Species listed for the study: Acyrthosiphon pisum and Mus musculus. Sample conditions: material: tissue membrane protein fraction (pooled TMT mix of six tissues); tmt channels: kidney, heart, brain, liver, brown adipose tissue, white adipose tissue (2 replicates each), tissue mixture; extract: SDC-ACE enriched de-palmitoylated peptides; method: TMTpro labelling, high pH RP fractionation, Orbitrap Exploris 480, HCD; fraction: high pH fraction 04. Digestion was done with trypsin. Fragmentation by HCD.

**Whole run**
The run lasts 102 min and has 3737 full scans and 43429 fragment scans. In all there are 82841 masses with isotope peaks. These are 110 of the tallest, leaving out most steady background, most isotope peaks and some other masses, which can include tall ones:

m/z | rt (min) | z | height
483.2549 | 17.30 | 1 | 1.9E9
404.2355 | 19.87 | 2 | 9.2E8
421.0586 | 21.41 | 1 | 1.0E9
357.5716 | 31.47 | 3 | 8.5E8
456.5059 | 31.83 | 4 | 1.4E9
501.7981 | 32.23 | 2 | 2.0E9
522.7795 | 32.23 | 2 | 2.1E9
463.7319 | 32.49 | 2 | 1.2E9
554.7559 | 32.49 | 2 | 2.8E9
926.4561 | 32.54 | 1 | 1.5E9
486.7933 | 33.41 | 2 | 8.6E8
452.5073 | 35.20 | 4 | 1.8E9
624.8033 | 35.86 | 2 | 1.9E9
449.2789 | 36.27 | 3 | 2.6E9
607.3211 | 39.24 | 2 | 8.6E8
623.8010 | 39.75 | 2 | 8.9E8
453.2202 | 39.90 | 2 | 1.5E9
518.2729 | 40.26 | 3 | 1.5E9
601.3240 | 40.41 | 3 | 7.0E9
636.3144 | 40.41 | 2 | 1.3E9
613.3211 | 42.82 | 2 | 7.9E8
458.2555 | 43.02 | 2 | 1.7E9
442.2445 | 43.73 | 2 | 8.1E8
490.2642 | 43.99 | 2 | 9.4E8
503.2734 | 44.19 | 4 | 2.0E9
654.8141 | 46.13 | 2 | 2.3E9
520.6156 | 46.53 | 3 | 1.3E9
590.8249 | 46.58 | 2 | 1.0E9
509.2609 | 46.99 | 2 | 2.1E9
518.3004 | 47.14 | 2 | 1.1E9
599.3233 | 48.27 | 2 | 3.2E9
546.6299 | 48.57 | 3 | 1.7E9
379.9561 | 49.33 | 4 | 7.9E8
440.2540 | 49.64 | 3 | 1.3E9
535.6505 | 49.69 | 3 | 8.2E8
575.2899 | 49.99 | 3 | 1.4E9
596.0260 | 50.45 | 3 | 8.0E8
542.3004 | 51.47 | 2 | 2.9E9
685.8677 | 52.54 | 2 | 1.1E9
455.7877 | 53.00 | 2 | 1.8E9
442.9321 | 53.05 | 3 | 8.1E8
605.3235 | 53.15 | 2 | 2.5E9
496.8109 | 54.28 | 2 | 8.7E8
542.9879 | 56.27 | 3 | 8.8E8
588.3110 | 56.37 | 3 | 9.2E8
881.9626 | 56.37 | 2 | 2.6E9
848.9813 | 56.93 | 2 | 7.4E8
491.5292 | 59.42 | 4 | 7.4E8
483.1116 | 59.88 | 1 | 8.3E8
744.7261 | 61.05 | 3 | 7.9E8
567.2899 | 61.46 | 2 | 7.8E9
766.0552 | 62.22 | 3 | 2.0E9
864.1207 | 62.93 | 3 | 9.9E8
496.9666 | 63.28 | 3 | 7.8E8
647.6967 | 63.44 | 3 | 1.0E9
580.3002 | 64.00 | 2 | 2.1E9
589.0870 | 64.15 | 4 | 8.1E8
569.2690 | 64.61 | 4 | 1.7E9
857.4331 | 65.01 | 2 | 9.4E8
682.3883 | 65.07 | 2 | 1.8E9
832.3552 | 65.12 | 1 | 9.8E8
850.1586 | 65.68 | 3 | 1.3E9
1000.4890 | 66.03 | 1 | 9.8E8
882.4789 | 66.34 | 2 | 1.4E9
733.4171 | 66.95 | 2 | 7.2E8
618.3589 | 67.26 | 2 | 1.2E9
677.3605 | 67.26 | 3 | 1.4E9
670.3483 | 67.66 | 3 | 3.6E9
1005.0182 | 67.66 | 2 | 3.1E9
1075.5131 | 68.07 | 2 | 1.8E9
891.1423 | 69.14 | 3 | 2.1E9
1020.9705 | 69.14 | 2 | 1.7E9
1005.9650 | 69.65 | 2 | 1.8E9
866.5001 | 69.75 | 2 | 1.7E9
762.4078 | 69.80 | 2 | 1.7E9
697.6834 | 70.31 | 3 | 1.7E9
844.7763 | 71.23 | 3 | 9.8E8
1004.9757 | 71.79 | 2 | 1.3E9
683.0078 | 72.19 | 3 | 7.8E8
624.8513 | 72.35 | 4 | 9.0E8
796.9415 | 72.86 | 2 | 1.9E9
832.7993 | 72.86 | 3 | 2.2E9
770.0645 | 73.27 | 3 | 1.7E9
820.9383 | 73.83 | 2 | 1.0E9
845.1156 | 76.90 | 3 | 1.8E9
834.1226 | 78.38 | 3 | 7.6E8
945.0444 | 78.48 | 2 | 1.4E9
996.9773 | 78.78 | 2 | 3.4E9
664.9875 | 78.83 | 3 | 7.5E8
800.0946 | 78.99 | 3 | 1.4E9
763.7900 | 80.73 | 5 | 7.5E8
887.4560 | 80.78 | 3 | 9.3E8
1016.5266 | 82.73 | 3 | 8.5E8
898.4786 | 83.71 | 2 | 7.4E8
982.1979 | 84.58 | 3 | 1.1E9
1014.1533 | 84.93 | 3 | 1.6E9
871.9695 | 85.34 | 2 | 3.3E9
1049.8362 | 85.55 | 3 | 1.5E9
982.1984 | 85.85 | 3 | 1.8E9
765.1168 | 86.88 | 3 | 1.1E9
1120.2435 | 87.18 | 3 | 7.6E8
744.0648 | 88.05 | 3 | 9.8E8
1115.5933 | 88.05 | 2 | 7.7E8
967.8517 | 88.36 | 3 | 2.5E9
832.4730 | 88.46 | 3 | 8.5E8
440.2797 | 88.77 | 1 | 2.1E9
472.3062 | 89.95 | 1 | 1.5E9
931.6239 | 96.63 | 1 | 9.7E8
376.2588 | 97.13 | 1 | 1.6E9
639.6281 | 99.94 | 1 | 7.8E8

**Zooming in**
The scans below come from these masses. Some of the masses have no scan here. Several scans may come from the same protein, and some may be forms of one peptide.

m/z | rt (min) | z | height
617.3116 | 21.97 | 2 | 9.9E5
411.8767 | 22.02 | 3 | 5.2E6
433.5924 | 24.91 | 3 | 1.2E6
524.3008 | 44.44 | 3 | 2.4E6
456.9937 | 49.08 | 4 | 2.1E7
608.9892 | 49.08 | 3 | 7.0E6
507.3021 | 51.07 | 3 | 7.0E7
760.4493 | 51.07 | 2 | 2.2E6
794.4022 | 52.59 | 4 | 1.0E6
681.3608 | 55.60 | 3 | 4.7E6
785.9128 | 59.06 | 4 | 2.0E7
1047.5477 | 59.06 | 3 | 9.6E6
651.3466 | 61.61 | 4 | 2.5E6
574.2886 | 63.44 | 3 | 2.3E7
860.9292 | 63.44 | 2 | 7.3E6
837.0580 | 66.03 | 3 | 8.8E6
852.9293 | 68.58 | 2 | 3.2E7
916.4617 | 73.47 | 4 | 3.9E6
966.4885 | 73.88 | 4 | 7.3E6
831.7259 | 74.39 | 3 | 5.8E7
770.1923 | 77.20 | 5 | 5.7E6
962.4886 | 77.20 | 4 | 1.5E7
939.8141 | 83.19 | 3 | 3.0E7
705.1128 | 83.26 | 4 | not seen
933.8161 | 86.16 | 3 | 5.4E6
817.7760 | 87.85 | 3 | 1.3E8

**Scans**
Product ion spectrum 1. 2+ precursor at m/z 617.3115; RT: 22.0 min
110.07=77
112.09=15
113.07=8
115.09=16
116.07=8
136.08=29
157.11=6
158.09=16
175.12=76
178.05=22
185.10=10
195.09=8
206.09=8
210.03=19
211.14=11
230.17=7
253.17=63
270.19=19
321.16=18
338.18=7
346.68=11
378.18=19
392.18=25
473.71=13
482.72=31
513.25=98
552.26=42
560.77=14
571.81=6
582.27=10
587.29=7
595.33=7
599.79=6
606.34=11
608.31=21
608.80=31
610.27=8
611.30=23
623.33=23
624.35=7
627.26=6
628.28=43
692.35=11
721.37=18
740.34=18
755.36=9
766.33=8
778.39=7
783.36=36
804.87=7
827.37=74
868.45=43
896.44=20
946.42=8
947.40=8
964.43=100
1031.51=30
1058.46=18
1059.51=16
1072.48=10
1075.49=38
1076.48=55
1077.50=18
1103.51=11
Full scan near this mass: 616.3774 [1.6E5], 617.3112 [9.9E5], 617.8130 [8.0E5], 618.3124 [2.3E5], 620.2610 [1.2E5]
Fragment matches: 964.43 is y7; 110.07 is imm H; 175.12 is y1; 827.37 is y6; 253.17 is b2-17; 868.45 is a7; 552.26 is y8-17(2+); 783.36 is b6; 482.72 is y7(2+); 608.80 is precursor-17(2+); 1031.51 is a8; 136.08 is imm Y; 392.18 is b6(2+); 611.30 is y4; 623.33 is b5; 608.31 is precursor-18(2+); 896.44 is b7; 270.19 is b2; 321.16 is y2-17; 740.34 is y5; 1059.51 is b8; 158.09 is y1-17; 112.09 is imm R-17; 560.77 is y8(2+); 473.71 is y7-18(2+); 1103.51 is y8-17; 755.36 is a6; 947.40 is y7-17; 766.33 is b6-17; 946.42 is y7-18; 338.18 is y2; 595.33 is a5; 157.11 is y1-18
Match: IRHSEC(cam)IYR (99%)
Source protein: cAMP and cAMP-inhibited cGMP 3',5'-cyclic phosphodiesterase 10A (Pde10a, Q8CA95)

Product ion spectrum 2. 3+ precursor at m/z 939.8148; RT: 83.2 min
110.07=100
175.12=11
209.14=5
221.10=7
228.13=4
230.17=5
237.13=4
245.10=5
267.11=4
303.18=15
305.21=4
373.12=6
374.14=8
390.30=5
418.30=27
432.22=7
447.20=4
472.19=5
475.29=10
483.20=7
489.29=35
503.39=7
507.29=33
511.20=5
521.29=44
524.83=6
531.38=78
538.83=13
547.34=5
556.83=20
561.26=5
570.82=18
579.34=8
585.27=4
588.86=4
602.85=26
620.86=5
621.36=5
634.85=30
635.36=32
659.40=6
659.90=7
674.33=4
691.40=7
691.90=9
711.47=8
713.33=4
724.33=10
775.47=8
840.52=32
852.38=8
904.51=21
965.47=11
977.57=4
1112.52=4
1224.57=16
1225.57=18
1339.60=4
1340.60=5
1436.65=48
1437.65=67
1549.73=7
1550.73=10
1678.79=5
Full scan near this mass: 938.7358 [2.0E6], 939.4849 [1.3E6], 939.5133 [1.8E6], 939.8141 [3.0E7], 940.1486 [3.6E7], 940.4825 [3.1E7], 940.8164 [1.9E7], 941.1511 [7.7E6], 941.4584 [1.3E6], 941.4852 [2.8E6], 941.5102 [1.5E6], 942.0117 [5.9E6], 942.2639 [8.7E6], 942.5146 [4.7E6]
Fragment matches: 110.07 is imm H; 531.38 is b2; 1437.65 is y11 isotope; 1436.65 is y11; 521.29 is b6(2+); 635.36 is b8(2+) isotope; 840.52 is b5-64; 634.85 is b8(2+); 418.30 is b1; 904.51 is b5; 570.82 is b7(2+); 1225.57 is y9 isotope; 1224.57 is y9; 303.18 is y2; 175.12 is y1; 965.47 is y7; 724.33 is y5; 1550.73 is y12 isotope; 691.90 is b9(2+) isotope; 374.14 is int. PM(ox)E; 852.38 is y6; 775.47 is b4; 711.47 is b4-64; 691.40 is b9(2+); 432.22 is y3; 503.39 is a2; 1549.73 is y12; 373.12 is int. PDC(cam); 245.10 is int. PM(ox); 209.14 is int. HV-28; 1340.60 is y10 isotope; 472.19 is int. PDC(cam)V; 390.30 is a1; 511.20 is int. PM(ox)EH; 561.26 is y4; 228.13 is int. VQ; 267.11 is int. EH; 1339.60 is y10; 237.13 is int. HV; 713.33 is int. PDC(cam)VLQ; 305.21 is tag ion; 585.27 is int. PDC(cam)VL; 977.57 is b6-64
Match: (tmtpro)-LIPM(ox)EHVQLPDC(cam)VLQYEEQR (99%)
Source protein: Caytaxin (Atcay, Q8BHE3)

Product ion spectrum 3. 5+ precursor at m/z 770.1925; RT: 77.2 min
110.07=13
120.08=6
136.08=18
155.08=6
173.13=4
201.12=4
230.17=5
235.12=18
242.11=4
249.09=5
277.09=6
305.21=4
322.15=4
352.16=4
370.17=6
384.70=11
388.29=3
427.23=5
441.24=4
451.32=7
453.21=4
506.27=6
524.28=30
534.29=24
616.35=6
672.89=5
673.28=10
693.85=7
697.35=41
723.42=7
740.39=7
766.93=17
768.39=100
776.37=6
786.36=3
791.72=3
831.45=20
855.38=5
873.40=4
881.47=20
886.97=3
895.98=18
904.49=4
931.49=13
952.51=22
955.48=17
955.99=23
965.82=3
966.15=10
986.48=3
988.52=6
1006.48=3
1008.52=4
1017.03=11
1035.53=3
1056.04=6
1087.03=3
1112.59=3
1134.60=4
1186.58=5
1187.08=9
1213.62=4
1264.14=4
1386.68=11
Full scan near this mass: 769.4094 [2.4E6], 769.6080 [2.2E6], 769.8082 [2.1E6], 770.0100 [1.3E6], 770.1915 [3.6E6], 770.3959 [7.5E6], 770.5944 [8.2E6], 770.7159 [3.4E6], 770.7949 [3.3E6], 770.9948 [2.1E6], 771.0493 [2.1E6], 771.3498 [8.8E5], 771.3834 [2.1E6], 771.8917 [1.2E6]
Fragment matches: 768.39 is b5; 697.35 is b4; 524.28 is y5; 534.29 is b3; 955.99 is y14(2+) isotope; 952.51 is b7; 881.47 is b6; 136.08 is imm Y; 235.12 is int. PH; 955.48 is y14(2+); 110.07 is imm H; 966.15 is y24(3+) isotope; 740.39 is a5; 370.17 is int. PGSQ; 776.37 is y7; 506.27 is y5-18; 155.08 is int. PG; 427.23 is y4; 242.11 is int. PGS; 173.13 is int. LS-28; 352.16 is int. VHD; 904.49 is int. PDC(cam)K(tmtpro)V; 201.12 is int. LS; 305.21 is tag ion; 322.15 is int. PHS; 965.82 is y24(3+); 1035.53 is int. PDC(cam)K(tmtpro)VM; 1006.48 is y9
Match: (tmtpro)-GGDYALAPGSQTSDLSLPDC(cam)K(tmtpro)VMVHDPHSLA (90%)
Source protein: H-2 class I histocompatibility antigen, K-B alpha chain (H2-K1, P01901)

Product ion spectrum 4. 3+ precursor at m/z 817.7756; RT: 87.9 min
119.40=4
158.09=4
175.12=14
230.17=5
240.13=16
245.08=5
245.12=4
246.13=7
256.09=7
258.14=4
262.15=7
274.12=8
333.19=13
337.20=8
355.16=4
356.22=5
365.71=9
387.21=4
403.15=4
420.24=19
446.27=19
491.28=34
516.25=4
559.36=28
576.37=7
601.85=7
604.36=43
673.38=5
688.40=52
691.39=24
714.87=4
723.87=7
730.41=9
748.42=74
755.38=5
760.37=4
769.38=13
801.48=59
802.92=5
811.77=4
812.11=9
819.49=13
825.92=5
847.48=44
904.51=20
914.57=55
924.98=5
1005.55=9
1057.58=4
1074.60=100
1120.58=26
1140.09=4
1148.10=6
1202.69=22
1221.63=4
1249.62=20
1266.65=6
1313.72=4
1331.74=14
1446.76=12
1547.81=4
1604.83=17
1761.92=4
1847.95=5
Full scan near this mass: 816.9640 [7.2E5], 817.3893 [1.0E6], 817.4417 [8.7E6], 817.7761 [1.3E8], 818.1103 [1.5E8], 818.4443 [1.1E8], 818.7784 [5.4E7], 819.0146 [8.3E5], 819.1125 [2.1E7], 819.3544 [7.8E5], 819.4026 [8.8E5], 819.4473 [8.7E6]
Fragment matches: 1074.60 is y9; 801.48 is y7; 914.57 is y8; 688.40 is y6; 559.36 is y5; 446.27 is y4; 240.13 is int. ISG-18; 175.12 is y1; 333.19 is y3; 769.38 is b12(2+); 812.11 is precursor-17(3+); 274.12 is int. C(cam)L; 262.15 is y2; 246.13 is int. C(cam)L-28; 356.22 is int. LIE; 825.92 is b13(2+); 245.08 is int. DE; 1057.58 is y9-17; 516.25 is int. C(cam)LIE; 811.77 is precursor-18(3+); 403.15 is int. GTDE; 387.21 is int. C(cam)LI; 245.12 is y2-17; 258.14 is int. ISG; 760.37 is b12-18(2+); 158.09 is y1-17
Match: DAISGVGTDEK(tmtpro)C(cam)LIEILASR (90%)
Source protein: Annexin A6 (Anxa6, P14824)

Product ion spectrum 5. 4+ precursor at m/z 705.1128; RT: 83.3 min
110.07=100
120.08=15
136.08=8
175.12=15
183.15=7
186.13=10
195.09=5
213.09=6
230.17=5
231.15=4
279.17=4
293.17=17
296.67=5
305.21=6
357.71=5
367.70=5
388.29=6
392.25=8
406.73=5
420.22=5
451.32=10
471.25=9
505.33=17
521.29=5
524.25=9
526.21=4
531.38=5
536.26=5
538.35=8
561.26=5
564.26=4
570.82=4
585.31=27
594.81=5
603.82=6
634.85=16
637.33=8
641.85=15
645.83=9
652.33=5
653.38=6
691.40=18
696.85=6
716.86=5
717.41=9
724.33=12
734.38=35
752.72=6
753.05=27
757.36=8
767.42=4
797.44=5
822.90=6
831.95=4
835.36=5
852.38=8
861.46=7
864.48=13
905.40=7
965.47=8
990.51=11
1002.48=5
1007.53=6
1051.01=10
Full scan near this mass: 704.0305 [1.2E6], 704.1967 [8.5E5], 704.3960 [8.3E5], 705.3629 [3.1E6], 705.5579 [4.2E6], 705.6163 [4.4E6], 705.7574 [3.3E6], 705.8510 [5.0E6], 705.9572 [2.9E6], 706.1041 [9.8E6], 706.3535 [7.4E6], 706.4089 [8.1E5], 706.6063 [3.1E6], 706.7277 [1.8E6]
Same neutral mass as scan 2, at another charge and at about the same time. The peaks in common include scan 2's b7(2+), b8(2+), b9(2+), y1, y4, y5, y6 and y7.
Fragment matches: 110.07 is imm H; 691.40 is b9(2+); 634.85 is b8(2+); 175.12 is y1; 724.33 is y5; 136.08 is imm Y; 852.38 is y6; 965.47 is y7; 305.21 is tag ion; 797.44 is b11(2+); 521.29 is b6(2+); 531.38 is b2; 561.26 is y4; 835.36 is y6-17; 570.82 is b7(2+)
Match: (tmtpro)-LIPM(ox)EHVQLPDC(cam)VLQYEEQR (99%)
Source protein: Caytaxin (Atcay, Q8BHE3)

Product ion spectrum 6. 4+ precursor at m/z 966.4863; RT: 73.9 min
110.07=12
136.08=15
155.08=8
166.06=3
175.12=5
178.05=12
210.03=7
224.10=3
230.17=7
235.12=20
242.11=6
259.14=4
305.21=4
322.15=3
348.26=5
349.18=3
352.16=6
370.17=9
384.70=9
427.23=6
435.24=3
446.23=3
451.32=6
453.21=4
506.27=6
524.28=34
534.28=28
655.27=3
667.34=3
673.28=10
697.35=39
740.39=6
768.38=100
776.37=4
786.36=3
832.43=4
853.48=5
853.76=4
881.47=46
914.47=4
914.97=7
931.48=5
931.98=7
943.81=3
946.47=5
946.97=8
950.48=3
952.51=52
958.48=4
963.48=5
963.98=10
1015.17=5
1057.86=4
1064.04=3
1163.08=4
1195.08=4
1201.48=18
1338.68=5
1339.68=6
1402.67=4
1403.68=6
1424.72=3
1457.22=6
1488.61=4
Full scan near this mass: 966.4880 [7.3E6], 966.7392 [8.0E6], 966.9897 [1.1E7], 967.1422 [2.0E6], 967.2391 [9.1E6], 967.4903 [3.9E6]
Against scan 3, the neutral mass is about 15.99 Da heavier. Recurring here: that scan's b3, b4, b5, b6, b7, y4, y5 and y7. Shifted by that mass, divided by the ion's charge: scan 3's y14(2+) to 963.48.
Fragment matches: 768.38 is b5; 952.51 is b7; 881.47 is b6; 697.35 is b4; 524.28 is y5; 534.28 is b3; 235.12 is int. PH; 136.08 is imm Y; 110.07 is imm H; 963.98 is y14(2+) isotope; 370.17 is int. PGSQ; 155.08 is int. PG; 931.98 is y14-64(2+) isotope; 242.11 is int. PGS; 506.27 is y5-18; 740.39 is a5; 352.16 is int. VHD; 427.23 is y4; 853.48 is a6; 963.48 is y14(2+); 931.48 is y14-64(2+); 305.21 is tag ion; 958.48 is y9-64; 776.37 is y7; 435.24 is int. PHSL; 322.15 is int. PHS; 950.48 is precursor-64(4+); 224.10 is int. PGS-18
Match: (tmtpro)-GGDYALAPGSQTSDLSLPDC(cam)K(tmtpro)VM(ox)VHDPHSLA (90%)
Source protein: H-2 class I histocompatibility antigen, K-B alpha chain (H2-K1, P01901)

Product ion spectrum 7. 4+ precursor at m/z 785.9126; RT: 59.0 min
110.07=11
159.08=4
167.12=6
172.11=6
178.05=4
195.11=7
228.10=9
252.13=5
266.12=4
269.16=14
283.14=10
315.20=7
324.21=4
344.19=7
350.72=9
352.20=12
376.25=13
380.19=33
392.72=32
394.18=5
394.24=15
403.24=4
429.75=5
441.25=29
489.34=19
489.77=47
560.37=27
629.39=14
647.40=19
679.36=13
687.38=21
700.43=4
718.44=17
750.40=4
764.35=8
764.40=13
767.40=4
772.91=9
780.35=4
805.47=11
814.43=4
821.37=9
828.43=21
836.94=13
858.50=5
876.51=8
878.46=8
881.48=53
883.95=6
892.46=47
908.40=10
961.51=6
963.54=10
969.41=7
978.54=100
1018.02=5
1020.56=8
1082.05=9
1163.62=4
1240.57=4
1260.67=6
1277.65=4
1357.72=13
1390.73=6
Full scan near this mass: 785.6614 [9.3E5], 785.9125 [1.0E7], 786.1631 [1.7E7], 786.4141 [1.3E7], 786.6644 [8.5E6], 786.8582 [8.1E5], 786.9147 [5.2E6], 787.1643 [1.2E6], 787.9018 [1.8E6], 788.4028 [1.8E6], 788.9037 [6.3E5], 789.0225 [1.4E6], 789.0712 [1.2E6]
Fragment matches: 978.54 is y9; 881.48 is y8; 489.77 is y9(2+); 892.46 is b15(2+); 380.19 is int. QPPG; 392.72 is y7(2+); 441.25 is y8(2+); 560.37 is b3; 828.43 is b14(2+); 687.38 is y6; 489.34 is b2; 647.40 is b4; 718.44 is b5; 629.39 is b4-18; 376.25 is b1; 679.36 is y13(2+); 1357.72 is y13; 764.40 is b13(2+); 110.07 is imm H; 805.47 is b6; 283.14 is int. PGQ; 963.54 is b8; 1082.05 is b19(2+); 1020.56 is b9; 764.35 is int. PC(cam)IHQQ; 876.51 is b7; 195.11 is int. PP; 344.19 is y6(2+); 961.51 is y9-17; 883.95 is b15-17(2+); 167.12 is int. PP-28; 1390.73 is b12; 1260.67 is y12; 394.18 is int. HQQ; 858.50 is b7-18; 252.13 is int. PPG; 1018.02 is b18(2+); 767.40 is y7-17; 700.43 is b5-18; 1277.65 is b11; 159.08 is int. AS; 266.12 is int. HQ; 1163.62 is y11
Match: (tmtpro)-AIASASASGPC(cam)IHQQPPGQPPPPQLSSR (99%)
Source protein: UDP-galactose translocator (Slc35a2, Q9R0M8)

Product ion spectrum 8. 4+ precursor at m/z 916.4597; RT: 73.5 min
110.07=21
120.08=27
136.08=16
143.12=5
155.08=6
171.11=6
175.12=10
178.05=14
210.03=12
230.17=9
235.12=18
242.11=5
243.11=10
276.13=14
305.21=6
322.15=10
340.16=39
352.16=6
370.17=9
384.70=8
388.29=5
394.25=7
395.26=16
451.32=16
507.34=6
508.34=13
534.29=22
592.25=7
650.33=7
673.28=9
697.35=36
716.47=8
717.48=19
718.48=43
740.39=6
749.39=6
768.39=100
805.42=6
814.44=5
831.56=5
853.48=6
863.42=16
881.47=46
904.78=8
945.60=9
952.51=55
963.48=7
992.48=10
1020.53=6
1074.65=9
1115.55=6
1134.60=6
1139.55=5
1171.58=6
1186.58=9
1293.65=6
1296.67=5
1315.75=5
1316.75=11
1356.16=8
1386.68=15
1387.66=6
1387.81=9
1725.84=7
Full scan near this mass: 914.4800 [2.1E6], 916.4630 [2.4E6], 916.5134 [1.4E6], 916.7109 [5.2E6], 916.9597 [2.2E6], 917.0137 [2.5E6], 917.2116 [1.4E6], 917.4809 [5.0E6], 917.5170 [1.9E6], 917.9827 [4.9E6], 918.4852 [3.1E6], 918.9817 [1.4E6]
Against scan 3, this peptide measures about 184.12 Da lighter. Recurring here: that scan's b3, b4, b5, b6 and b7. Shifted by that mass, divided by the ion's charge: scan 3's y4 to 243.11 (y2 here), y5 to 340.16 (y3 here), y7 to 592.25 (y5 here), y14(2+) to 863.42 (y12(2+) here).
Fragment matches: 768.39 is b5; 952.51 is b7; 881.47 is b6; 340.16 is y3; 697.35 is b4; 534.29 is b3; 110.07 is imm H; 235.12 is int. PH; 136.08 is imm Y; 863.42 is y12(2+); 322.15 is y3-18; 243.11 is y2; 1186.58 is b28(3+); 370.17 is int. PGSQ; 1356.16 is y22(2+); 1725.84 is y12; 963.48 is y14(2+); 592.25 is y5; 305.21 is tag ion; 740.39 is a5; 1171.58 is y18(2+); 352.16 is int. VHD; 155.08 is int. PG; 853.48 is a6; 805.42 is int. PDC(cam)K(tmtpro); 242.11 is int. PGS
Match: (tmtpro)-GGDYALAPGSQTSDLSLPDC(cam)K(tmtpro)VMVHDPHS (90%)
Source protein: H-2 class I histocompatibility antigen, K-B alpha chain (H2-K1, P01901)

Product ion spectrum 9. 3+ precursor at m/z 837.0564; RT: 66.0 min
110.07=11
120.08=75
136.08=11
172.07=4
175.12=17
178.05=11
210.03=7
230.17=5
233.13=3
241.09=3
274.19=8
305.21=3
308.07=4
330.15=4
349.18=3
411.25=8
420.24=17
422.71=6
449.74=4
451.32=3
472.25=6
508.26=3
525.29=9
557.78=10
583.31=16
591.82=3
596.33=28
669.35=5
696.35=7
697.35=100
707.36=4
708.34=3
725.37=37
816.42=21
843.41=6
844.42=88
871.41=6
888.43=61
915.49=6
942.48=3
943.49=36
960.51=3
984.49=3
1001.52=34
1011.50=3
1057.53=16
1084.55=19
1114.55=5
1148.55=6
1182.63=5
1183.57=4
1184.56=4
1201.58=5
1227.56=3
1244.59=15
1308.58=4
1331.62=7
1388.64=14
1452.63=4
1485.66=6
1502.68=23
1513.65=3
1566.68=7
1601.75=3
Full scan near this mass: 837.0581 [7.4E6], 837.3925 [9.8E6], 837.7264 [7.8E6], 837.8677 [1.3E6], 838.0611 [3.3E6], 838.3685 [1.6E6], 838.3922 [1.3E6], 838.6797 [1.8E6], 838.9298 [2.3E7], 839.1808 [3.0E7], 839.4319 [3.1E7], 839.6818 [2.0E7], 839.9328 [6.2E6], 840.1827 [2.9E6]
Fragment matches: 697.35 is b3; 844.42 is b4; 120.08 is imm F; 888.43 is y7; 725.37 is y6; 943.49 is b5; 1001.52 is y8; 596.33 is y5; 1502.68 is y13-64; 816.42 is a4; 1084.55 is y9-64; 420.24 is b1; 175.12 is y1; 583.31 is b2; 1057.53 is b6; 1244.59 is y10-64; 1388.64 is y12-64; 136.08 is imm Y; 110.07 is imm H; 525.29 is y4; 274.19 is y2; 411.25 is y3; 1331.62 is y11-64; 1566.68 is y13; 1148.55 is y9; 871.41 is y7-17; 915.49 is a5; 1114.55 is b7; 669.35 is a3; 1201.58 is b8; 1308.58 is y10; 172.07 is int. NG; 1452.63 is y12; 1183.57 is b8-18; 308.07 is int. C(cam)M(ox); 1184.56 is b8-17; 707.36 is y6-18; 984.49 is y8-17; 305.21 is tag ion; 1601.75 is y14-64; 708.34 is y6-17; 508.26 is y4-17
Match: (tmtpro)-DYNFVNGSC(cam)M(ox)LYEANHVR (99%)
Source protein: Trans-1,2-dihydrobenzene-1,2-diol dehydrogenase (Dhdh, Q9DBB8)

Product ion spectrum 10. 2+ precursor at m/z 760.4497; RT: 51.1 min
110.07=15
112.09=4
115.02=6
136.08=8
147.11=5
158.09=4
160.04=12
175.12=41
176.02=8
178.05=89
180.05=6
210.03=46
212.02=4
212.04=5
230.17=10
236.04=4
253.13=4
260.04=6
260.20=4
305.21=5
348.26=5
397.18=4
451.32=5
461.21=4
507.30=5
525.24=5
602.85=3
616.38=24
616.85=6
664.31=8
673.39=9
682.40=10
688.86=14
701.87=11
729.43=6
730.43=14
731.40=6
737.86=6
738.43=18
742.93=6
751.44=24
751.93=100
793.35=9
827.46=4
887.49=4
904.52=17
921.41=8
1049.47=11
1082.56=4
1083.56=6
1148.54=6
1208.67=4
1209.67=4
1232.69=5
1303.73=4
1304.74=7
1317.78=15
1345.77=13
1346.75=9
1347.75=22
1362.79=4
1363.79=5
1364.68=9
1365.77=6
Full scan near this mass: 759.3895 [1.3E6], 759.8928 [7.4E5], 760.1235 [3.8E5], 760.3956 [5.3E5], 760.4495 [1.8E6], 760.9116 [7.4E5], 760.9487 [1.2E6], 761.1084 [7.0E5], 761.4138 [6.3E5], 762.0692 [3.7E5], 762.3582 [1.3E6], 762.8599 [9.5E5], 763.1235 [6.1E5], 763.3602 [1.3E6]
Fragment matches: 751.93 is precursor-17(2+); 175.12 is y1; 616.38 is y5; 751.44 is precursor-18(2+); 904.52 is b6; 1317.78 is a10; 1345.77 is b10; 673.39 is b10(2+); 731.40 is y6; 616.85 is b9(2+); 305.21 is tag ion; 1232.69 is b9; 158.09 is y1-17; 112.09 is imm R-17
Match: (tmtpro)-GLGTRDNTLIR (98%)
Source protein: Annexin A6 (Anxa6, P14824)

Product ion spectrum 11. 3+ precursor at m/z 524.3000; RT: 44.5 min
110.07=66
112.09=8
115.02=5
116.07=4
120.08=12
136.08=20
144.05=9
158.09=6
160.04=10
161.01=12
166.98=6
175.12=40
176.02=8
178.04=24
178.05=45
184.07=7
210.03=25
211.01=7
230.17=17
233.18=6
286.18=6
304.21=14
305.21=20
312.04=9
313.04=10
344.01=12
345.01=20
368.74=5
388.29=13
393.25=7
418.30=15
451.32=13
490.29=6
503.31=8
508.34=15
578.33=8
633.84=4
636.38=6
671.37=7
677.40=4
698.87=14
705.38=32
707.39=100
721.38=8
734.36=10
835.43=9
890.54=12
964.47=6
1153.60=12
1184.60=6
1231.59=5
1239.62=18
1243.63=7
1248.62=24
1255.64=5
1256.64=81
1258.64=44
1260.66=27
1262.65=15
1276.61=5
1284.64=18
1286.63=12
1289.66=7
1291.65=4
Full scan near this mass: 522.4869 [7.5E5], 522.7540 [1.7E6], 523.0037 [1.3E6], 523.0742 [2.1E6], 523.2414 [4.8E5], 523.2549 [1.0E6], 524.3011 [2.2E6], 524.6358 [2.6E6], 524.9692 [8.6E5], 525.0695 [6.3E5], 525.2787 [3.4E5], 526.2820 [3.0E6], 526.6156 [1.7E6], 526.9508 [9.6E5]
Fragment matches: 175.12 is y1; 305.21 is tag ion; 418.30 is b1; 304.21 is y2(2+); 1153.60 is y7; 835.43 is b5; 112.09 is imm R-17; 578.33 is b2; 964.47 is b6; 158.09 is y1-17; 368.74 is y3(2+)
Match: (tmtpro)-LC(cam)AGEEK(tmtpro)R (90%)
Source protein: Phospholipid-transporting ATPase 11C (Atp11c, Q9QZW0)

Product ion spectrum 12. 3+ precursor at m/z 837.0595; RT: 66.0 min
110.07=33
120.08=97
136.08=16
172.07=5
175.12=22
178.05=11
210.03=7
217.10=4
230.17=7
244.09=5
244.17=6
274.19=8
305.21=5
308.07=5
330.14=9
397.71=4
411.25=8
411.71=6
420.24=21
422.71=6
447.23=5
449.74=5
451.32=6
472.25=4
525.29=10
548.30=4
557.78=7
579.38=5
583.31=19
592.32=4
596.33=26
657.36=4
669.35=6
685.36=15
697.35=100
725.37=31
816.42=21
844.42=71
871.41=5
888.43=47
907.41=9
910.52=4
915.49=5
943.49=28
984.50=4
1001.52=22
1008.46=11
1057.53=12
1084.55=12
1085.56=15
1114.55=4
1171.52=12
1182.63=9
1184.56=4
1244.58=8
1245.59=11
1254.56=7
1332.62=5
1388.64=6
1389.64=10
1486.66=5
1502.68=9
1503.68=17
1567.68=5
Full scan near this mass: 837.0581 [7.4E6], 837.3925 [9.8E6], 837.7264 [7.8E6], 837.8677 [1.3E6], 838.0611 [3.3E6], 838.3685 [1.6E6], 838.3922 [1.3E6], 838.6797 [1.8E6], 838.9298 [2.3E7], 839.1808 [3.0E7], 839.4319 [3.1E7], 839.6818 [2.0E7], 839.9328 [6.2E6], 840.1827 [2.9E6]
The same precursor as scan 9 and at about the same time. The peaks in common include that scan's y1, y2, y3, y4, y5, y6, y7 and y8.
Fragment matches: 697.35 is b3; 120.08 is imm F; 844.42 is b4; 888.43 is y7; 110.07 is imm H; 725.37 is y6; 943.49 is b5; 596.33 is y5; 175.12 is y1; 1001.52 is y8; 816.42 is a4; 420.24 is b1; 583.31 is b2; 136.08 is imm Y; 1085.56 is y9-64 isotope; 1057.53 is b6; 1084.55 is y9-64; 1245.59 is y10-64 isotope; 525.29 is y4; 1502.68 is y13-64; 1244.58 is y10-64; 411.25 is y3; 274.19 is y2; 669.35 is a3; 1388.64 is y12-64; 172.07 is int. NG; 871.41 is y7-17; 305.21 is tag ion; 308.07 is int. C(cam)M(ox); 915.49 is a5; 1114.55 is b7; 1184.56 is b8-17; 984.50 is y8-17
Match: (tmtpro)-DYNFVNGSC(cam)M(ox)LYEANHVR (99%)
Source protein: Trans-1,2-dihydrobenzene-1,2-diol dehydrogenase (Dhdh, Q9DBB8)

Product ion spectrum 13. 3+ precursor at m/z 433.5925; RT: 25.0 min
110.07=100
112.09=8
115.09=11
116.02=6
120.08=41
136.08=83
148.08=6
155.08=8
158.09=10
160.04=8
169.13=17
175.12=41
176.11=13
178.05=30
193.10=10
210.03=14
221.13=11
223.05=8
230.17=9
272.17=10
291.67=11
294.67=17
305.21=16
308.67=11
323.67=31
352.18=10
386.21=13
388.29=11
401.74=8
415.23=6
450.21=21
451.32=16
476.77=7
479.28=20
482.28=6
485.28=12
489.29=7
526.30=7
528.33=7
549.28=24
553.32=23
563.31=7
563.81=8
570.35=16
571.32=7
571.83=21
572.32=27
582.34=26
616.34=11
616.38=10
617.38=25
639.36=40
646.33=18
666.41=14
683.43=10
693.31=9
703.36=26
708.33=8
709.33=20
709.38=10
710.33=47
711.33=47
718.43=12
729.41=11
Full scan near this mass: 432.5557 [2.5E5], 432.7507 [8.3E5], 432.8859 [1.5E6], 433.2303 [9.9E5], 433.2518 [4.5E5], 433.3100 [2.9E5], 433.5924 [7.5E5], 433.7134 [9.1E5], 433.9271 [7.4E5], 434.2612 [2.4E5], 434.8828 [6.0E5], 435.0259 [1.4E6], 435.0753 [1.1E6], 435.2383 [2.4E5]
Fragment matches: 110.07 is imm H; 175.12 is y1; 553.32 is y5-17; 479.28 is b2; 305.21 is tag ion; 570.35 is y5; 666.41 is y6-17; 616.34 is b3; 308.67 is b3(2+); 158.09 is y1-17; 683.43 is y6; 272.17 is y2; 112.09 is imm R-17; 482.28 is y4-17
Match: (tmtpro)-SSHIAARPR (99%)
Source protein: U8 snoRNA-decapping enzyme (Nudt16, Q6P3D0)

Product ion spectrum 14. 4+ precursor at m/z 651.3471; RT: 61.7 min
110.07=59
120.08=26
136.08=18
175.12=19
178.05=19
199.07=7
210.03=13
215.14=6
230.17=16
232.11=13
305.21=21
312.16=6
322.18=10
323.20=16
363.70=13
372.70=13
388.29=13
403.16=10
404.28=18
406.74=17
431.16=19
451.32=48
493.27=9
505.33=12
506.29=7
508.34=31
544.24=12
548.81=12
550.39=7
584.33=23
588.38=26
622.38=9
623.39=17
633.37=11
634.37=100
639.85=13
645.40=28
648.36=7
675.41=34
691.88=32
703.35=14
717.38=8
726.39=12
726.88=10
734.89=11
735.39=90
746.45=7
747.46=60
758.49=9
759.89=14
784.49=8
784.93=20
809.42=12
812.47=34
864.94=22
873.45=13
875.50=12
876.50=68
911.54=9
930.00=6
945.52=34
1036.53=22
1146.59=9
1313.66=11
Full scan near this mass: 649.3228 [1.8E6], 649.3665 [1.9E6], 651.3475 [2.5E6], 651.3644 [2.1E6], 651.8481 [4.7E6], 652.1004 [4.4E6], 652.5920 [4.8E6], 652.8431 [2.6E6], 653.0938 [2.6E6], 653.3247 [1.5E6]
Fragment matches: 110.07 is imm H; 864.94 is y16-17(2+); 305.21 is tag ion; 175.12 is y1; 759.89 is y14(2+); 703.35 is y13(2+); 873.45 is y16(2+); 372.70 is b5(2+); 363.70 is b5-18(2+); 809.42 is y15(2+); 726.39 is b5-18; 322.18 is b4(2+); 493.27 is b7(2+); 506.29 is b3; 930.00 is y17(2+)
Match: (tmtpro)-GGSHTIQVISGC(cam)EVGSDGRLLR (90%)
Source protein: H-2 class I histocompatibility antigen, K-B alpha chain (H2-K1, P01901)

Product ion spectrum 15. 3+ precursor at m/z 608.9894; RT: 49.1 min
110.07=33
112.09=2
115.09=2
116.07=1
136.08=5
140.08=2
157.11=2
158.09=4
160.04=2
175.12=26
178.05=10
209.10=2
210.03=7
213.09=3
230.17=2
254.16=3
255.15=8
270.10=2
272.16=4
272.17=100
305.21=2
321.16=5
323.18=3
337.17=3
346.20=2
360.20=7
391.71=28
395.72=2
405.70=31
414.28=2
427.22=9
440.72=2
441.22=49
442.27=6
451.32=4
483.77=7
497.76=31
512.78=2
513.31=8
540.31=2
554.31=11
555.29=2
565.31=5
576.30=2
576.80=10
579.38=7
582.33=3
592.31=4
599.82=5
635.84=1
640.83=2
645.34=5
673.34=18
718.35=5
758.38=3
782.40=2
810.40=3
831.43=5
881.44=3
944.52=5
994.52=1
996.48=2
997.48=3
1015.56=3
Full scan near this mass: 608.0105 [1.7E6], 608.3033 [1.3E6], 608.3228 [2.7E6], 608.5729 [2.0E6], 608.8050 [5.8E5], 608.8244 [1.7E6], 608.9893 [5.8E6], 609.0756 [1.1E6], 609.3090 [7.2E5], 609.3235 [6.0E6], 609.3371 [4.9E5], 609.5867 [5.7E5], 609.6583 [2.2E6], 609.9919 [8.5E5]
Fragment matches: 272.17 is y2; 441.22 is b5(2+); 110.07 is imm H; 497.76 is b6(2+); 405.70 is b4(2+); 175.12 is y1; 673.34 is b3; 554.31 is b7(2+); 513.31 is b2; 255.15 is y2-17; 442.27 is b1; 136.08 is imm Y; 944.52 is y8; 645.34 is a3; 831.43 is y7; 718.35 is y6; 158.09 is y1-17; 337.17 is b3(2+); 1015.56 is y9; 254.16 is y2-18; 213.09 is int. PD; 881.44 is b5; 810.40 is b4; 782.40 is a4; 112.09 is imm R-17; 305.21 is tag ion; 209.10 is int. HA; 414.28 is a1; 555.29 is y5; 157.11 is y1-18; 635.84 is b8(2+); 994.52 is b6
Match: (tmtpro)-HAC(cam)HALLYAPDPR (99%)
Source protein: U8 snoRNA-decapping enzyme (Nudt16, Q6P3D0)

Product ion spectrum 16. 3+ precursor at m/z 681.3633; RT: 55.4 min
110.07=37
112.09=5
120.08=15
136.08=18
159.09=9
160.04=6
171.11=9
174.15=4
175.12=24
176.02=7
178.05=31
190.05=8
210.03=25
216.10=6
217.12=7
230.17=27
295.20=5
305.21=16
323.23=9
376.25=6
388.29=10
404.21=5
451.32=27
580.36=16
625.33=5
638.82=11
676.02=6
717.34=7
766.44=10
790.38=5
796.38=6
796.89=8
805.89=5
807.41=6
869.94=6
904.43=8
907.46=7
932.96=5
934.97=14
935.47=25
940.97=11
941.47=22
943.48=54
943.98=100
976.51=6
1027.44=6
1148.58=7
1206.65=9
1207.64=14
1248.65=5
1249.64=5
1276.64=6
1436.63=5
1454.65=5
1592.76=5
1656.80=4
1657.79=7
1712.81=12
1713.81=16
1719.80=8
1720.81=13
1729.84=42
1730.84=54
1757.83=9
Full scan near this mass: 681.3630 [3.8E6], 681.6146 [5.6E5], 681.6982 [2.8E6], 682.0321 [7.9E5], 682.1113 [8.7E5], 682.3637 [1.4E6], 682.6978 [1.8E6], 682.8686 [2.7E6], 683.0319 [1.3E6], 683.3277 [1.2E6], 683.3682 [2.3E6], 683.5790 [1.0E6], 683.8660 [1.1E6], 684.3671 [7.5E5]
Fragment matches: 451.32 is y1; 580.36 is y2; 305.21 is tag ion; 638.82 is b8(2+); 766.44 is y3; 159.09 is imm W; 904.43 is b5-17; 796.89 is b10(2+) isotope; 1148.58 is b7; 807.41 is b4; 796.38 is b10(2+); 376.25 is b1; 1276.64 is b8; 790.38 is b4-17; 404.21 is b4(2+); 112.09 is imm R-17; 1249.64 is a8 isotope; 1248.65 is a8
Match: (tmtpro)-AC(cam)RDNLNQWEK(tmtpro) (90%)
Source protein: cAMP and cAMP-inhibited cGMP 3',5'-cyclic phosphodiesterase 10A (Pde10a, Q8CA95)

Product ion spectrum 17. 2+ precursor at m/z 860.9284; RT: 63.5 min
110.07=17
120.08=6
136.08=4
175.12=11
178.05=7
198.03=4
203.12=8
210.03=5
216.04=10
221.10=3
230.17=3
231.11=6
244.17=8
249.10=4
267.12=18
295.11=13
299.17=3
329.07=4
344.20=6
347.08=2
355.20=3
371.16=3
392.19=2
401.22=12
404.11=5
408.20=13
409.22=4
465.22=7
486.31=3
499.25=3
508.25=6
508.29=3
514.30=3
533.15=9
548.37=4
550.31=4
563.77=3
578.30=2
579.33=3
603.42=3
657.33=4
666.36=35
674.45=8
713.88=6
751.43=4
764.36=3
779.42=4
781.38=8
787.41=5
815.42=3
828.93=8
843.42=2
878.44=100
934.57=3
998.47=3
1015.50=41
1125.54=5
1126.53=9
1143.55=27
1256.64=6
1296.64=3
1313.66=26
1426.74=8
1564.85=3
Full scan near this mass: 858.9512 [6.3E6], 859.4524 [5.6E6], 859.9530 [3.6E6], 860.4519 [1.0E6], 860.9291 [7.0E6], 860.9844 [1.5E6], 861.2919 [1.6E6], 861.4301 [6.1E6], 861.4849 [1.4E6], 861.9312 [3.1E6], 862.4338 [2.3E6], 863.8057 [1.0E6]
Fragment matches: 878.44 is y8; 1015.50 is y9; 666.36 is y6; 1143.55 is y10; 1313.66 is y12; 267.12 is a2; 110.07 is imm H; 408.20 is b3; 295.11 is b2; 401.22 is b4-64; 175.12 is y1; 1126.53 is y10-17; 828.93 is precursor-64(2+); 781.38 is y7; 1426.74 is y13; 465.22 is b4; 1256.64 is y11; 231.11 is b2-64; 713.88 is y13(2+); 120.08 is imm F; 344.20 is b3-64; 508.25 is y9(2+); 787.41 is y14(2+); 1125.54 is y10-18; 409.22 is y3; 657.33 is y12(2+); 779.42 is b7-64; 550.31 is a5; 815.42 is a7; 514.30 is b5-64; 1296.64 is y12-17; 563.77 is y10-17(2+); 371.16 is int. PDSA; 764.36 is y7-17; 579.33 is y5; 499.25 is y9-18(2+); 998.47 is y9-17; 508.29 is y4; 299.17 is int. GIQ; 578.30 is b5; 392.19 is y3-17; 843.42 is b7
Match: M(ox)FLGIQHPDSAVSFR (99%)
Source protein: Cytochrome P450 7B1 (Cyp7b1, Q60991)

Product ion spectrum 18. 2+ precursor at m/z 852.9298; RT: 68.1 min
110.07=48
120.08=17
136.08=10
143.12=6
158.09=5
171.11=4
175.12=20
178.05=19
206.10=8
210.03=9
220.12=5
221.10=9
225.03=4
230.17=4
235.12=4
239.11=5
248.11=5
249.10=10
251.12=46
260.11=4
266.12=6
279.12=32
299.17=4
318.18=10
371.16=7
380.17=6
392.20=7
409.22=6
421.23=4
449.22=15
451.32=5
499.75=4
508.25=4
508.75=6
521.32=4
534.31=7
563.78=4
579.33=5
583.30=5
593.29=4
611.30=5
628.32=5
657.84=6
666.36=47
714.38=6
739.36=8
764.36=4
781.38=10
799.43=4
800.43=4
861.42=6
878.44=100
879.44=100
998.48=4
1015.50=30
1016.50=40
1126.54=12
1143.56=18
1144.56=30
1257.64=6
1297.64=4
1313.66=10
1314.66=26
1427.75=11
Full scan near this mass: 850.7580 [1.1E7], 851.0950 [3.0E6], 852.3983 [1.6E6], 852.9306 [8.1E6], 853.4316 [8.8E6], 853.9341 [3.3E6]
Against scan 17, the neutral mass is about 16.00 Da lighter. Shared peaks include scan 17's y5, y6, y7, y8, y9, y9(2+), y10 and y12. Shifted by that mass: that scan's b2 to 279.12, b3 to 392.20, b4 to 449.22.
Fragment matches: 878.44 is y8; 879.44 is y8 isotope; 110.07 is imm H; 666.36 is y6; 251.12 is a2; 279.12 is b2; 1015.50 is y9; 175.12 is y1; 1143.56 is y10; 120.08 is imm F; 449.22 is b4; 1126.54 is b10; 318.18 is int. FLG; 1313.66 is y12; 781.38 is y7; 371.16 is int. PDSA; 392.20 is b3; 409.22 is y3; 266.12 is int. QH; 143.12 is int. LG-28; 861.42 is y8-17; 158.09 is y1-17; 579.33 is y5; 421.23 is a4; 508.25 is y9(2+); 764.36 is y7-17; 299.17 is int. GIQ; 563.78 is b10(2+); 171.11 is int. LG; 235.12 is int. HP
Match: MFLGIQHPDSAVSFR (99%)
Source protein: Cytochrome P450 7B1 (Cyp7b1, Q60991)

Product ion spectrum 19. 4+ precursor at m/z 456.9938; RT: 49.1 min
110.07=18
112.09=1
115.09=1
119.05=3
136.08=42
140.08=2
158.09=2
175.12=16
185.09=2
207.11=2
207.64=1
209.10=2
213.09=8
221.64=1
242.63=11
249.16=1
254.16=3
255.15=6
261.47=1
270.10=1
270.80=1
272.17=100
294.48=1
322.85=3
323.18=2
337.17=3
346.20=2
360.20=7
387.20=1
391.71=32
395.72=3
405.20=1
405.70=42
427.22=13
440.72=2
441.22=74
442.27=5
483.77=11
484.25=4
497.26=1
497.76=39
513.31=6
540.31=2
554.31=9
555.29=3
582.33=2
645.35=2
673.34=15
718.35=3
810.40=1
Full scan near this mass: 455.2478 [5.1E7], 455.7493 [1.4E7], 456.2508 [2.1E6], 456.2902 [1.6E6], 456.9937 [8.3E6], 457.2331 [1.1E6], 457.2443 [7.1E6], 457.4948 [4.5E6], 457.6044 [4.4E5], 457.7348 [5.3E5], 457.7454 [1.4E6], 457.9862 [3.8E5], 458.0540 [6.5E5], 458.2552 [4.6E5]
Same neutral mass as scan 15, at another charge and at about the same time. Shared peaks include that scan's b4(2+), b5(2+), b6(2+), b7(2+), y1, y2, y5 and y6.
Fragment matches: 272.17 is y2; 441.22 is b5(2+); 405.70 is b4(2+); 136.08 is imm Y; 497.76 is b6(2+); 110.07 is imm H; 175.12 is y1; 673.34 is b3; 242.63 is y4(2+); 554.31 is b7(2+); 213.09 is int. PD; 255.15 is y2-17; 513.31 is b2; 442.27 is b1; 484.25 is y4; 337.17 is b3(2+); 555.29 is y5; 718.35 is y6; 254.16 is y2-18; 645.35 is a3; 185.09 is int. PD-28; 158.09 is y1-17; 209.10 is int. HA; 221.64 is b1(2+); 112.09 is imm R-17; 810.40 is b4; 294.48 is b5(3+); 387.20 is y3; 270.80 is b4(3+)
Match: (tmtpro)-HAC(cam)HALLYAPDPR (99%)
Source protein: U8 snoRNA-decapping enzyme (Nudt16, Q6P3D0)

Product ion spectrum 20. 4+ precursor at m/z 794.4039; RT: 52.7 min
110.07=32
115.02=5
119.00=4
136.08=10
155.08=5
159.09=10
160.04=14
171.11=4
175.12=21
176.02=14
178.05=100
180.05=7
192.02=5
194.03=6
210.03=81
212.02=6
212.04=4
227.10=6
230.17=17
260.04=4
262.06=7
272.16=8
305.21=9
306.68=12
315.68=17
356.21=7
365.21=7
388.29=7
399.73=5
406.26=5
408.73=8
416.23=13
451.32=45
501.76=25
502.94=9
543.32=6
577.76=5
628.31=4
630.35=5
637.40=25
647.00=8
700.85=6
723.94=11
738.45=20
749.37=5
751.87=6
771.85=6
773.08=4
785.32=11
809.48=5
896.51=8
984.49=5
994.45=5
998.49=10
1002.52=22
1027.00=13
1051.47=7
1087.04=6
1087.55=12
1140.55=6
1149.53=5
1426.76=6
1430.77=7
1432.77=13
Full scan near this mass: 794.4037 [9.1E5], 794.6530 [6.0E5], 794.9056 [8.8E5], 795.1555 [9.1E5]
Fragment matches: 451.32 is y1; 110.07 is imm H; 637.40 is y2; 501.76 is b7(2+); 1002.52 is b7; 738.45 is y3; 315.68 is b3(2+); 1027.00 is b18(2+); 1087.55 is y18(2+) isotope; 306.68 is b3-18(2+); 159.09 is imm W; 998.49 is b17(2+); 305.21 is tag ion; 896.51 is y5; 408.73 is b5(2+); 272.16 is b2(2+); 356.21 is b4-18(2+); 365.21 is b4(2+); 751.87 is b11(2+); 543.32 is b2; 1087.04 is y18(2+); 630.35 is b3; 399.73 is b5-18(2+); 809.48 is y4; 406.26 is b1
Match: (tmtpro)-THSVSADPSC(cam)RPGPGGQGPESATWK(tmtpro) (99%)
Source protein: Capping protein, Arp2/3 and myosin-I linker protein 2 (Carmil2, Q3V3V9)

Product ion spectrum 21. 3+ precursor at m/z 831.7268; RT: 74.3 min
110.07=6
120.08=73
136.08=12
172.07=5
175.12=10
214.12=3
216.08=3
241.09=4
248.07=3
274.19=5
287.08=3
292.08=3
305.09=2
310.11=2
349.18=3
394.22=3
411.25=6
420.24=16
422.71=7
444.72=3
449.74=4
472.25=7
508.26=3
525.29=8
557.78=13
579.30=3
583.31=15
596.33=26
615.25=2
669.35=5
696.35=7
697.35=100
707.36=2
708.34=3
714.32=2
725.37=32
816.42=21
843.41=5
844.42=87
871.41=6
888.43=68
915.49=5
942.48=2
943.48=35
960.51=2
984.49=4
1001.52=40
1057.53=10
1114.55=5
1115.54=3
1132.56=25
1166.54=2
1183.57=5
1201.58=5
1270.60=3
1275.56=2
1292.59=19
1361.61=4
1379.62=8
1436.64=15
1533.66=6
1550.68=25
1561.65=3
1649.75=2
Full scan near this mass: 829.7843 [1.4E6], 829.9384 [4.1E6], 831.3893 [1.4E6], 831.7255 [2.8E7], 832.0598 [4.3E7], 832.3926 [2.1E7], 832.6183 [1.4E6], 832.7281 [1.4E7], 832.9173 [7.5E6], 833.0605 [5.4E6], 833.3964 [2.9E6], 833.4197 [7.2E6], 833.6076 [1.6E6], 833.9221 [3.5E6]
Compared with scan 9, the neutral mass is about 15.99 Da lighter. Shared peaks include scan 9's y1, y2, y3, y4, y5, y6, y7 and y8. Shifted by that mass: scan 9's y9 to 1132.56, y10 to 1292.59, y12 to 1436.64, y13 to 1550.68.
Fragment matches: 697.35 is b3; 844.42 is b4; 120.08 is imm F; 888.43 is y7; 1001.52 is y8; 943.48 is b5; 725.37 is y6; 596.33 is y5; 1132.56 is y9; 1550.68 is y13; 816.42 is a4; 1292.59 is y10; 420.24 is b1; 583.31 is b2; 1436.64 is y12; 557.78 is y9-18(2+); 136.08 is imm Y; 1057.53 is b6; 175.12 is y1; 1379.62 is y11; 525.29 is y4; 411.25 is y3; 110.07 is imm H; 1533.66 is y13-17; 871.41 is y7-17; 274.19 is y2; 1183.57 is b8-18; 172.07 is int. NG; 669.35 is a3; 1201.58 is b8; 915.49 is a5; 1114.55 is b7; 1361.61 is b9; 984.49 is y8-17; 508.26 is y4-17; 708.34 is y6-17; 292.08 is int. C(cam)M; 1115.54 is y9-17; 214.12 is int. VN; 394.22 is y3-17; 248.07 is int. SC(cam); 287.08 is int. GSC(cam)-18; 579.30 is y5-17; 444.72 is y7(2+); 1275.56 is y10-17; 707.36 is y6-18; 1649.75 is y14; 305.09 is int. GSC(cam)
Match: (tmtpro)-DYNFVNGSC(cam)MLYEANHVR (99%)
Source protein: Trans-1,2-dihydrobenzene-1,2-diol dehydrogenase (Dhdh, Q9DBB8)

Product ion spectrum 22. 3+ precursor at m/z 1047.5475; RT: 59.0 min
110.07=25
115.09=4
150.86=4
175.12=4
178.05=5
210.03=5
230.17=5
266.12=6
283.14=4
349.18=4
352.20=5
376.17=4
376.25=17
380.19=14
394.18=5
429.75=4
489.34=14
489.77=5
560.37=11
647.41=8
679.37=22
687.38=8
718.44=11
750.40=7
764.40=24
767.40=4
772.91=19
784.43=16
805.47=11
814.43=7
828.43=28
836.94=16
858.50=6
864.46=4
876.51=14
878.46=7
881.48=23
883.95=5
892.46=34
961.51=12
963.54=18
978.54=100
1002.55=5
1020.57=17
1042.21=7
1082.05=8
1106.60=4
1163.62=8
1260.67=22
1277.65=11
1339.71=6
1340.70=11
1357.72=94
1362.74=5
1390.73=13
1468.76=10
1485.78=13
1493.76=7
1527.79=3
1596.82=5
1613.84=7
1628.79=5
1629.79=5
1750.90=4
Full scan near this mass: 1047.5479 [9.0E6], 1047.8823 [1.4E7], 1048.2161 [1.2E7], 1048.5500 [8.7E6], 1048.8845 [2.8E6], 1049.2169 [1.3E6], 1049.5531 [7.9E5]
Same neutral mass as scan 7, at another charge and at about the same time. The peaks in common include that scan's y6, y8, y9, y9(2+), y11, y12, y13 and y13(2+).
Fragment matches: 978.54 is y9; 1357.72 is y13; 892.46 is b15(2+); 828.43 is b14(2+); 110.07 is imm H; 764.40 is b13(2+); 881.48 is y8; 679.37 is y13(2+); 1260.67 is y12; 963.54 is b8; 376.25 is b1; 1020.57 is b9; 784.43 is y7; 876.51 is b7; 380.19 is int. QPPG; 489.34 is b2; 1485.78 is y14; 1390.73 is b12; 961.51 is y9-17; 560.37 is b3; 805.47 is b6; 1277.65 is b11; 718.44 is b5; 1340.70 is y13-17; 1468.76 is y14-17; 647.41 is b4; 1082.05 is b19(2+); 1163.62 is y11; 687.38 is y6; 1613.84 is y15; 858.50 is b7-18; 266.12 is int. HQ; 1339.71 is y13-18; 1002.55 is b9-18; 394.18 is int. HQQ; 489.77 is y9(2+); 1362.74 is a12; 883.95 is b15-17(2+); 1596.82 is y15-17; 767.40 is y7-17; 283.14 is int. PGQ; 349.18 is y3; 1750.90 is y16; 1106.60 is y10; 864.46 is y8-17; 175.12 is y1; 1527.79 is b13
Match: (tmtpro)-AIASASASGPC(cam)IHQQPPGQPPPPQLSSR (99%)
Source protein: UDP-galactose translocator (Slc35a2, Q9R0M8)

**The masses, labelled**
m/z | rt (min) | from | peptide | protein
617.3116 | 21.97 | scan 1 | IRHSEC(cam)IYR | Pde10a
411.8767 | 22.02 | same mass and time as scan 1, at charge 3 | IRHSEC(cam)IYR | Pde10a
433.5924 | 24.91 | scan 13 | (tmtpro)-SSHIAARPR | Nudt16
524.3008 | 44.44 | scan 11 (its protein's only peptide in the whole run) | (tmtpro)-LC(cam)AGEEK(tmtpro)R | Atp11c (rests on one peptide)
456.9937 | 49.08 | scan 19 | (tmtpro)-HAC(cam)HALLYAPDPR | Nudt16
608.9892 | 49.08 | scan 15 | (tmtpro)-HAC(cam)HALLYAPDPR | Nudt16
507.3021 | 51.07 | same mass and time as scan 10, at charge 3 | (tmtpro)-GLGTRDNTLIR | Anxa6
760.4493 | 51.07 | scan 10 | (tmtpro)-GLGTRDNTLIR | Anxa6
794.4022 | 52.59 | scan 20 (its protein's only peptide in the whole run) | (tmtpro)-THSVSADPSC(cam)RPGPGGQGPESATWK(tmtpro) | Carmil2 (rests on one peptide)
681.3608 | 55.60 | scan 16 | (tmtpro)-AC(cam)RDNLNQWEK(tmtpro) | Pde10a
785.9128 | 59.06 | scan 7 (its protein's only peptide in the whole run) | (tmtpro)-AIASASASGPC(cam)IHQQPPGQPPPPQLSSR | Slc35a2 (rests on one peptide)
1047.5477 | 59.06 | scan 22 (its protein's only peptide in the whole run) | (tmtpro)-AIASASASGPC(cam)IHQQPPGQPPPPQLSSR | Slc35a2 (rests on one peptide)
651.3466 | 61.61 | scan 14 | (tmtpro)-GGSHTIQVISGC(cam)EVGSDGRLLR | H2-K1
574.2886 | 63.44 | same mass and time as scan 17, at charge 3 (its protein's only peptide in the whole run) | M(ox)FLGIQHPDSAVSFR | Cyp7b1 (rests on one peptide)
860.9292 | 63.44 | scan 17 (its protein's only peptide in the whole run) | M(ox)FLGIQHPDSAVSFR | Cyp7b1 (rests on one peptide)
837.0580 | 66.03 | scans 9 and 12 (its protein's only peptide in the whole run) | (tmtpro)-DYNFVNGSC(cam)M(ox)LYEANHVR | Dhdh (rests on one peptide)
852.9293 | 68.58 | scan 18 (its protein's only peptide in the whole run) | MFLGIQHPDSAVSFR | Cyp7b1 (rests on one peptide)
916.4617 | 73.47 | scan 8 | (tmtpro)-GGDYALAPGSQTSDLSLPDC(cam)K(tmtpro)VMVHDPHS | H2-K1
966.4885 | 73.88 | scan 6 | (tmtpro)-GGDYALAPGSQTSDLSLPDC(cam)K(tmtpro)VM(ox)VHDPHSLA | H2-K1
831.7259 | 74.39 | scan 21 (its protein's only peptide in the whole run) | (tmtpro)-DYNFVNGSC(cam)MLYEANHVR | Dhdh (rests on one peptide)
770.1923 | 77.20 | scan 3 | (tmtpro)-GGDYALAPGSQTSDLSLPDC(cam)K(tmtpro)VMVHDPHSLA | H2-K1
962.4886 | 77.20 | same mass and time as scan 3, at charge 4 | (tmtpro)-GGDYALAPGSQTSDLSLPDC(cam)K(tmtpro)VMVHDPHSLA | H2-K1
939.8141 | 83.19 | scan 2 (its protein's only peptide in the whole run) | (tmtpro)-LIPM(ox)EHVQLPDC(cam)VLQYEEQR | Atcay (rests on one peptide)
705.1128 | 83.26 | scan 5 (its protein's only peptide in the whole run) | (tmtpro)-LIPM(ox)EHVQLPDC(cam)VLQYEEQR | Atcay (rests on one peptide)
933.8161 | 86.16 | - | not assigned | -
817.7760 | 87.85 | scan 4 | DAISGVGTDEK(tmtpro)C(cam)LIEILASR | Anxa6

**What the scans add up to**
- Scans 1 and 16: 2 peptides of cAMP and cAMP-inhibited cGMP 3',5'-cyclic phosphodiesterase 10A (Pde10a, Q8CA95). These scans cover residues 425-433 and 748-758 of its 790 residues.
- Scans 3, 6, 8 and 14: 3 peptides of H-2 class I histocompatibility antigen, K-B alpha chain (H2-K1, P01901). These scans cover residues 111-132 and 339-369 of its 369 residues.
- Scans 4 and 10: 2 peptides of Annexin A6 (Anxa6, P14824). These scans cover residues 103-122 and 266-276 of its 673 residues.
- Scans 13, 15 and 19: 2 peptides of U8 snoRNA-decapping enzyme (Nudt16, Q6P3D0). These scans cover residues 21-33 and 97-105 of its 195 residues.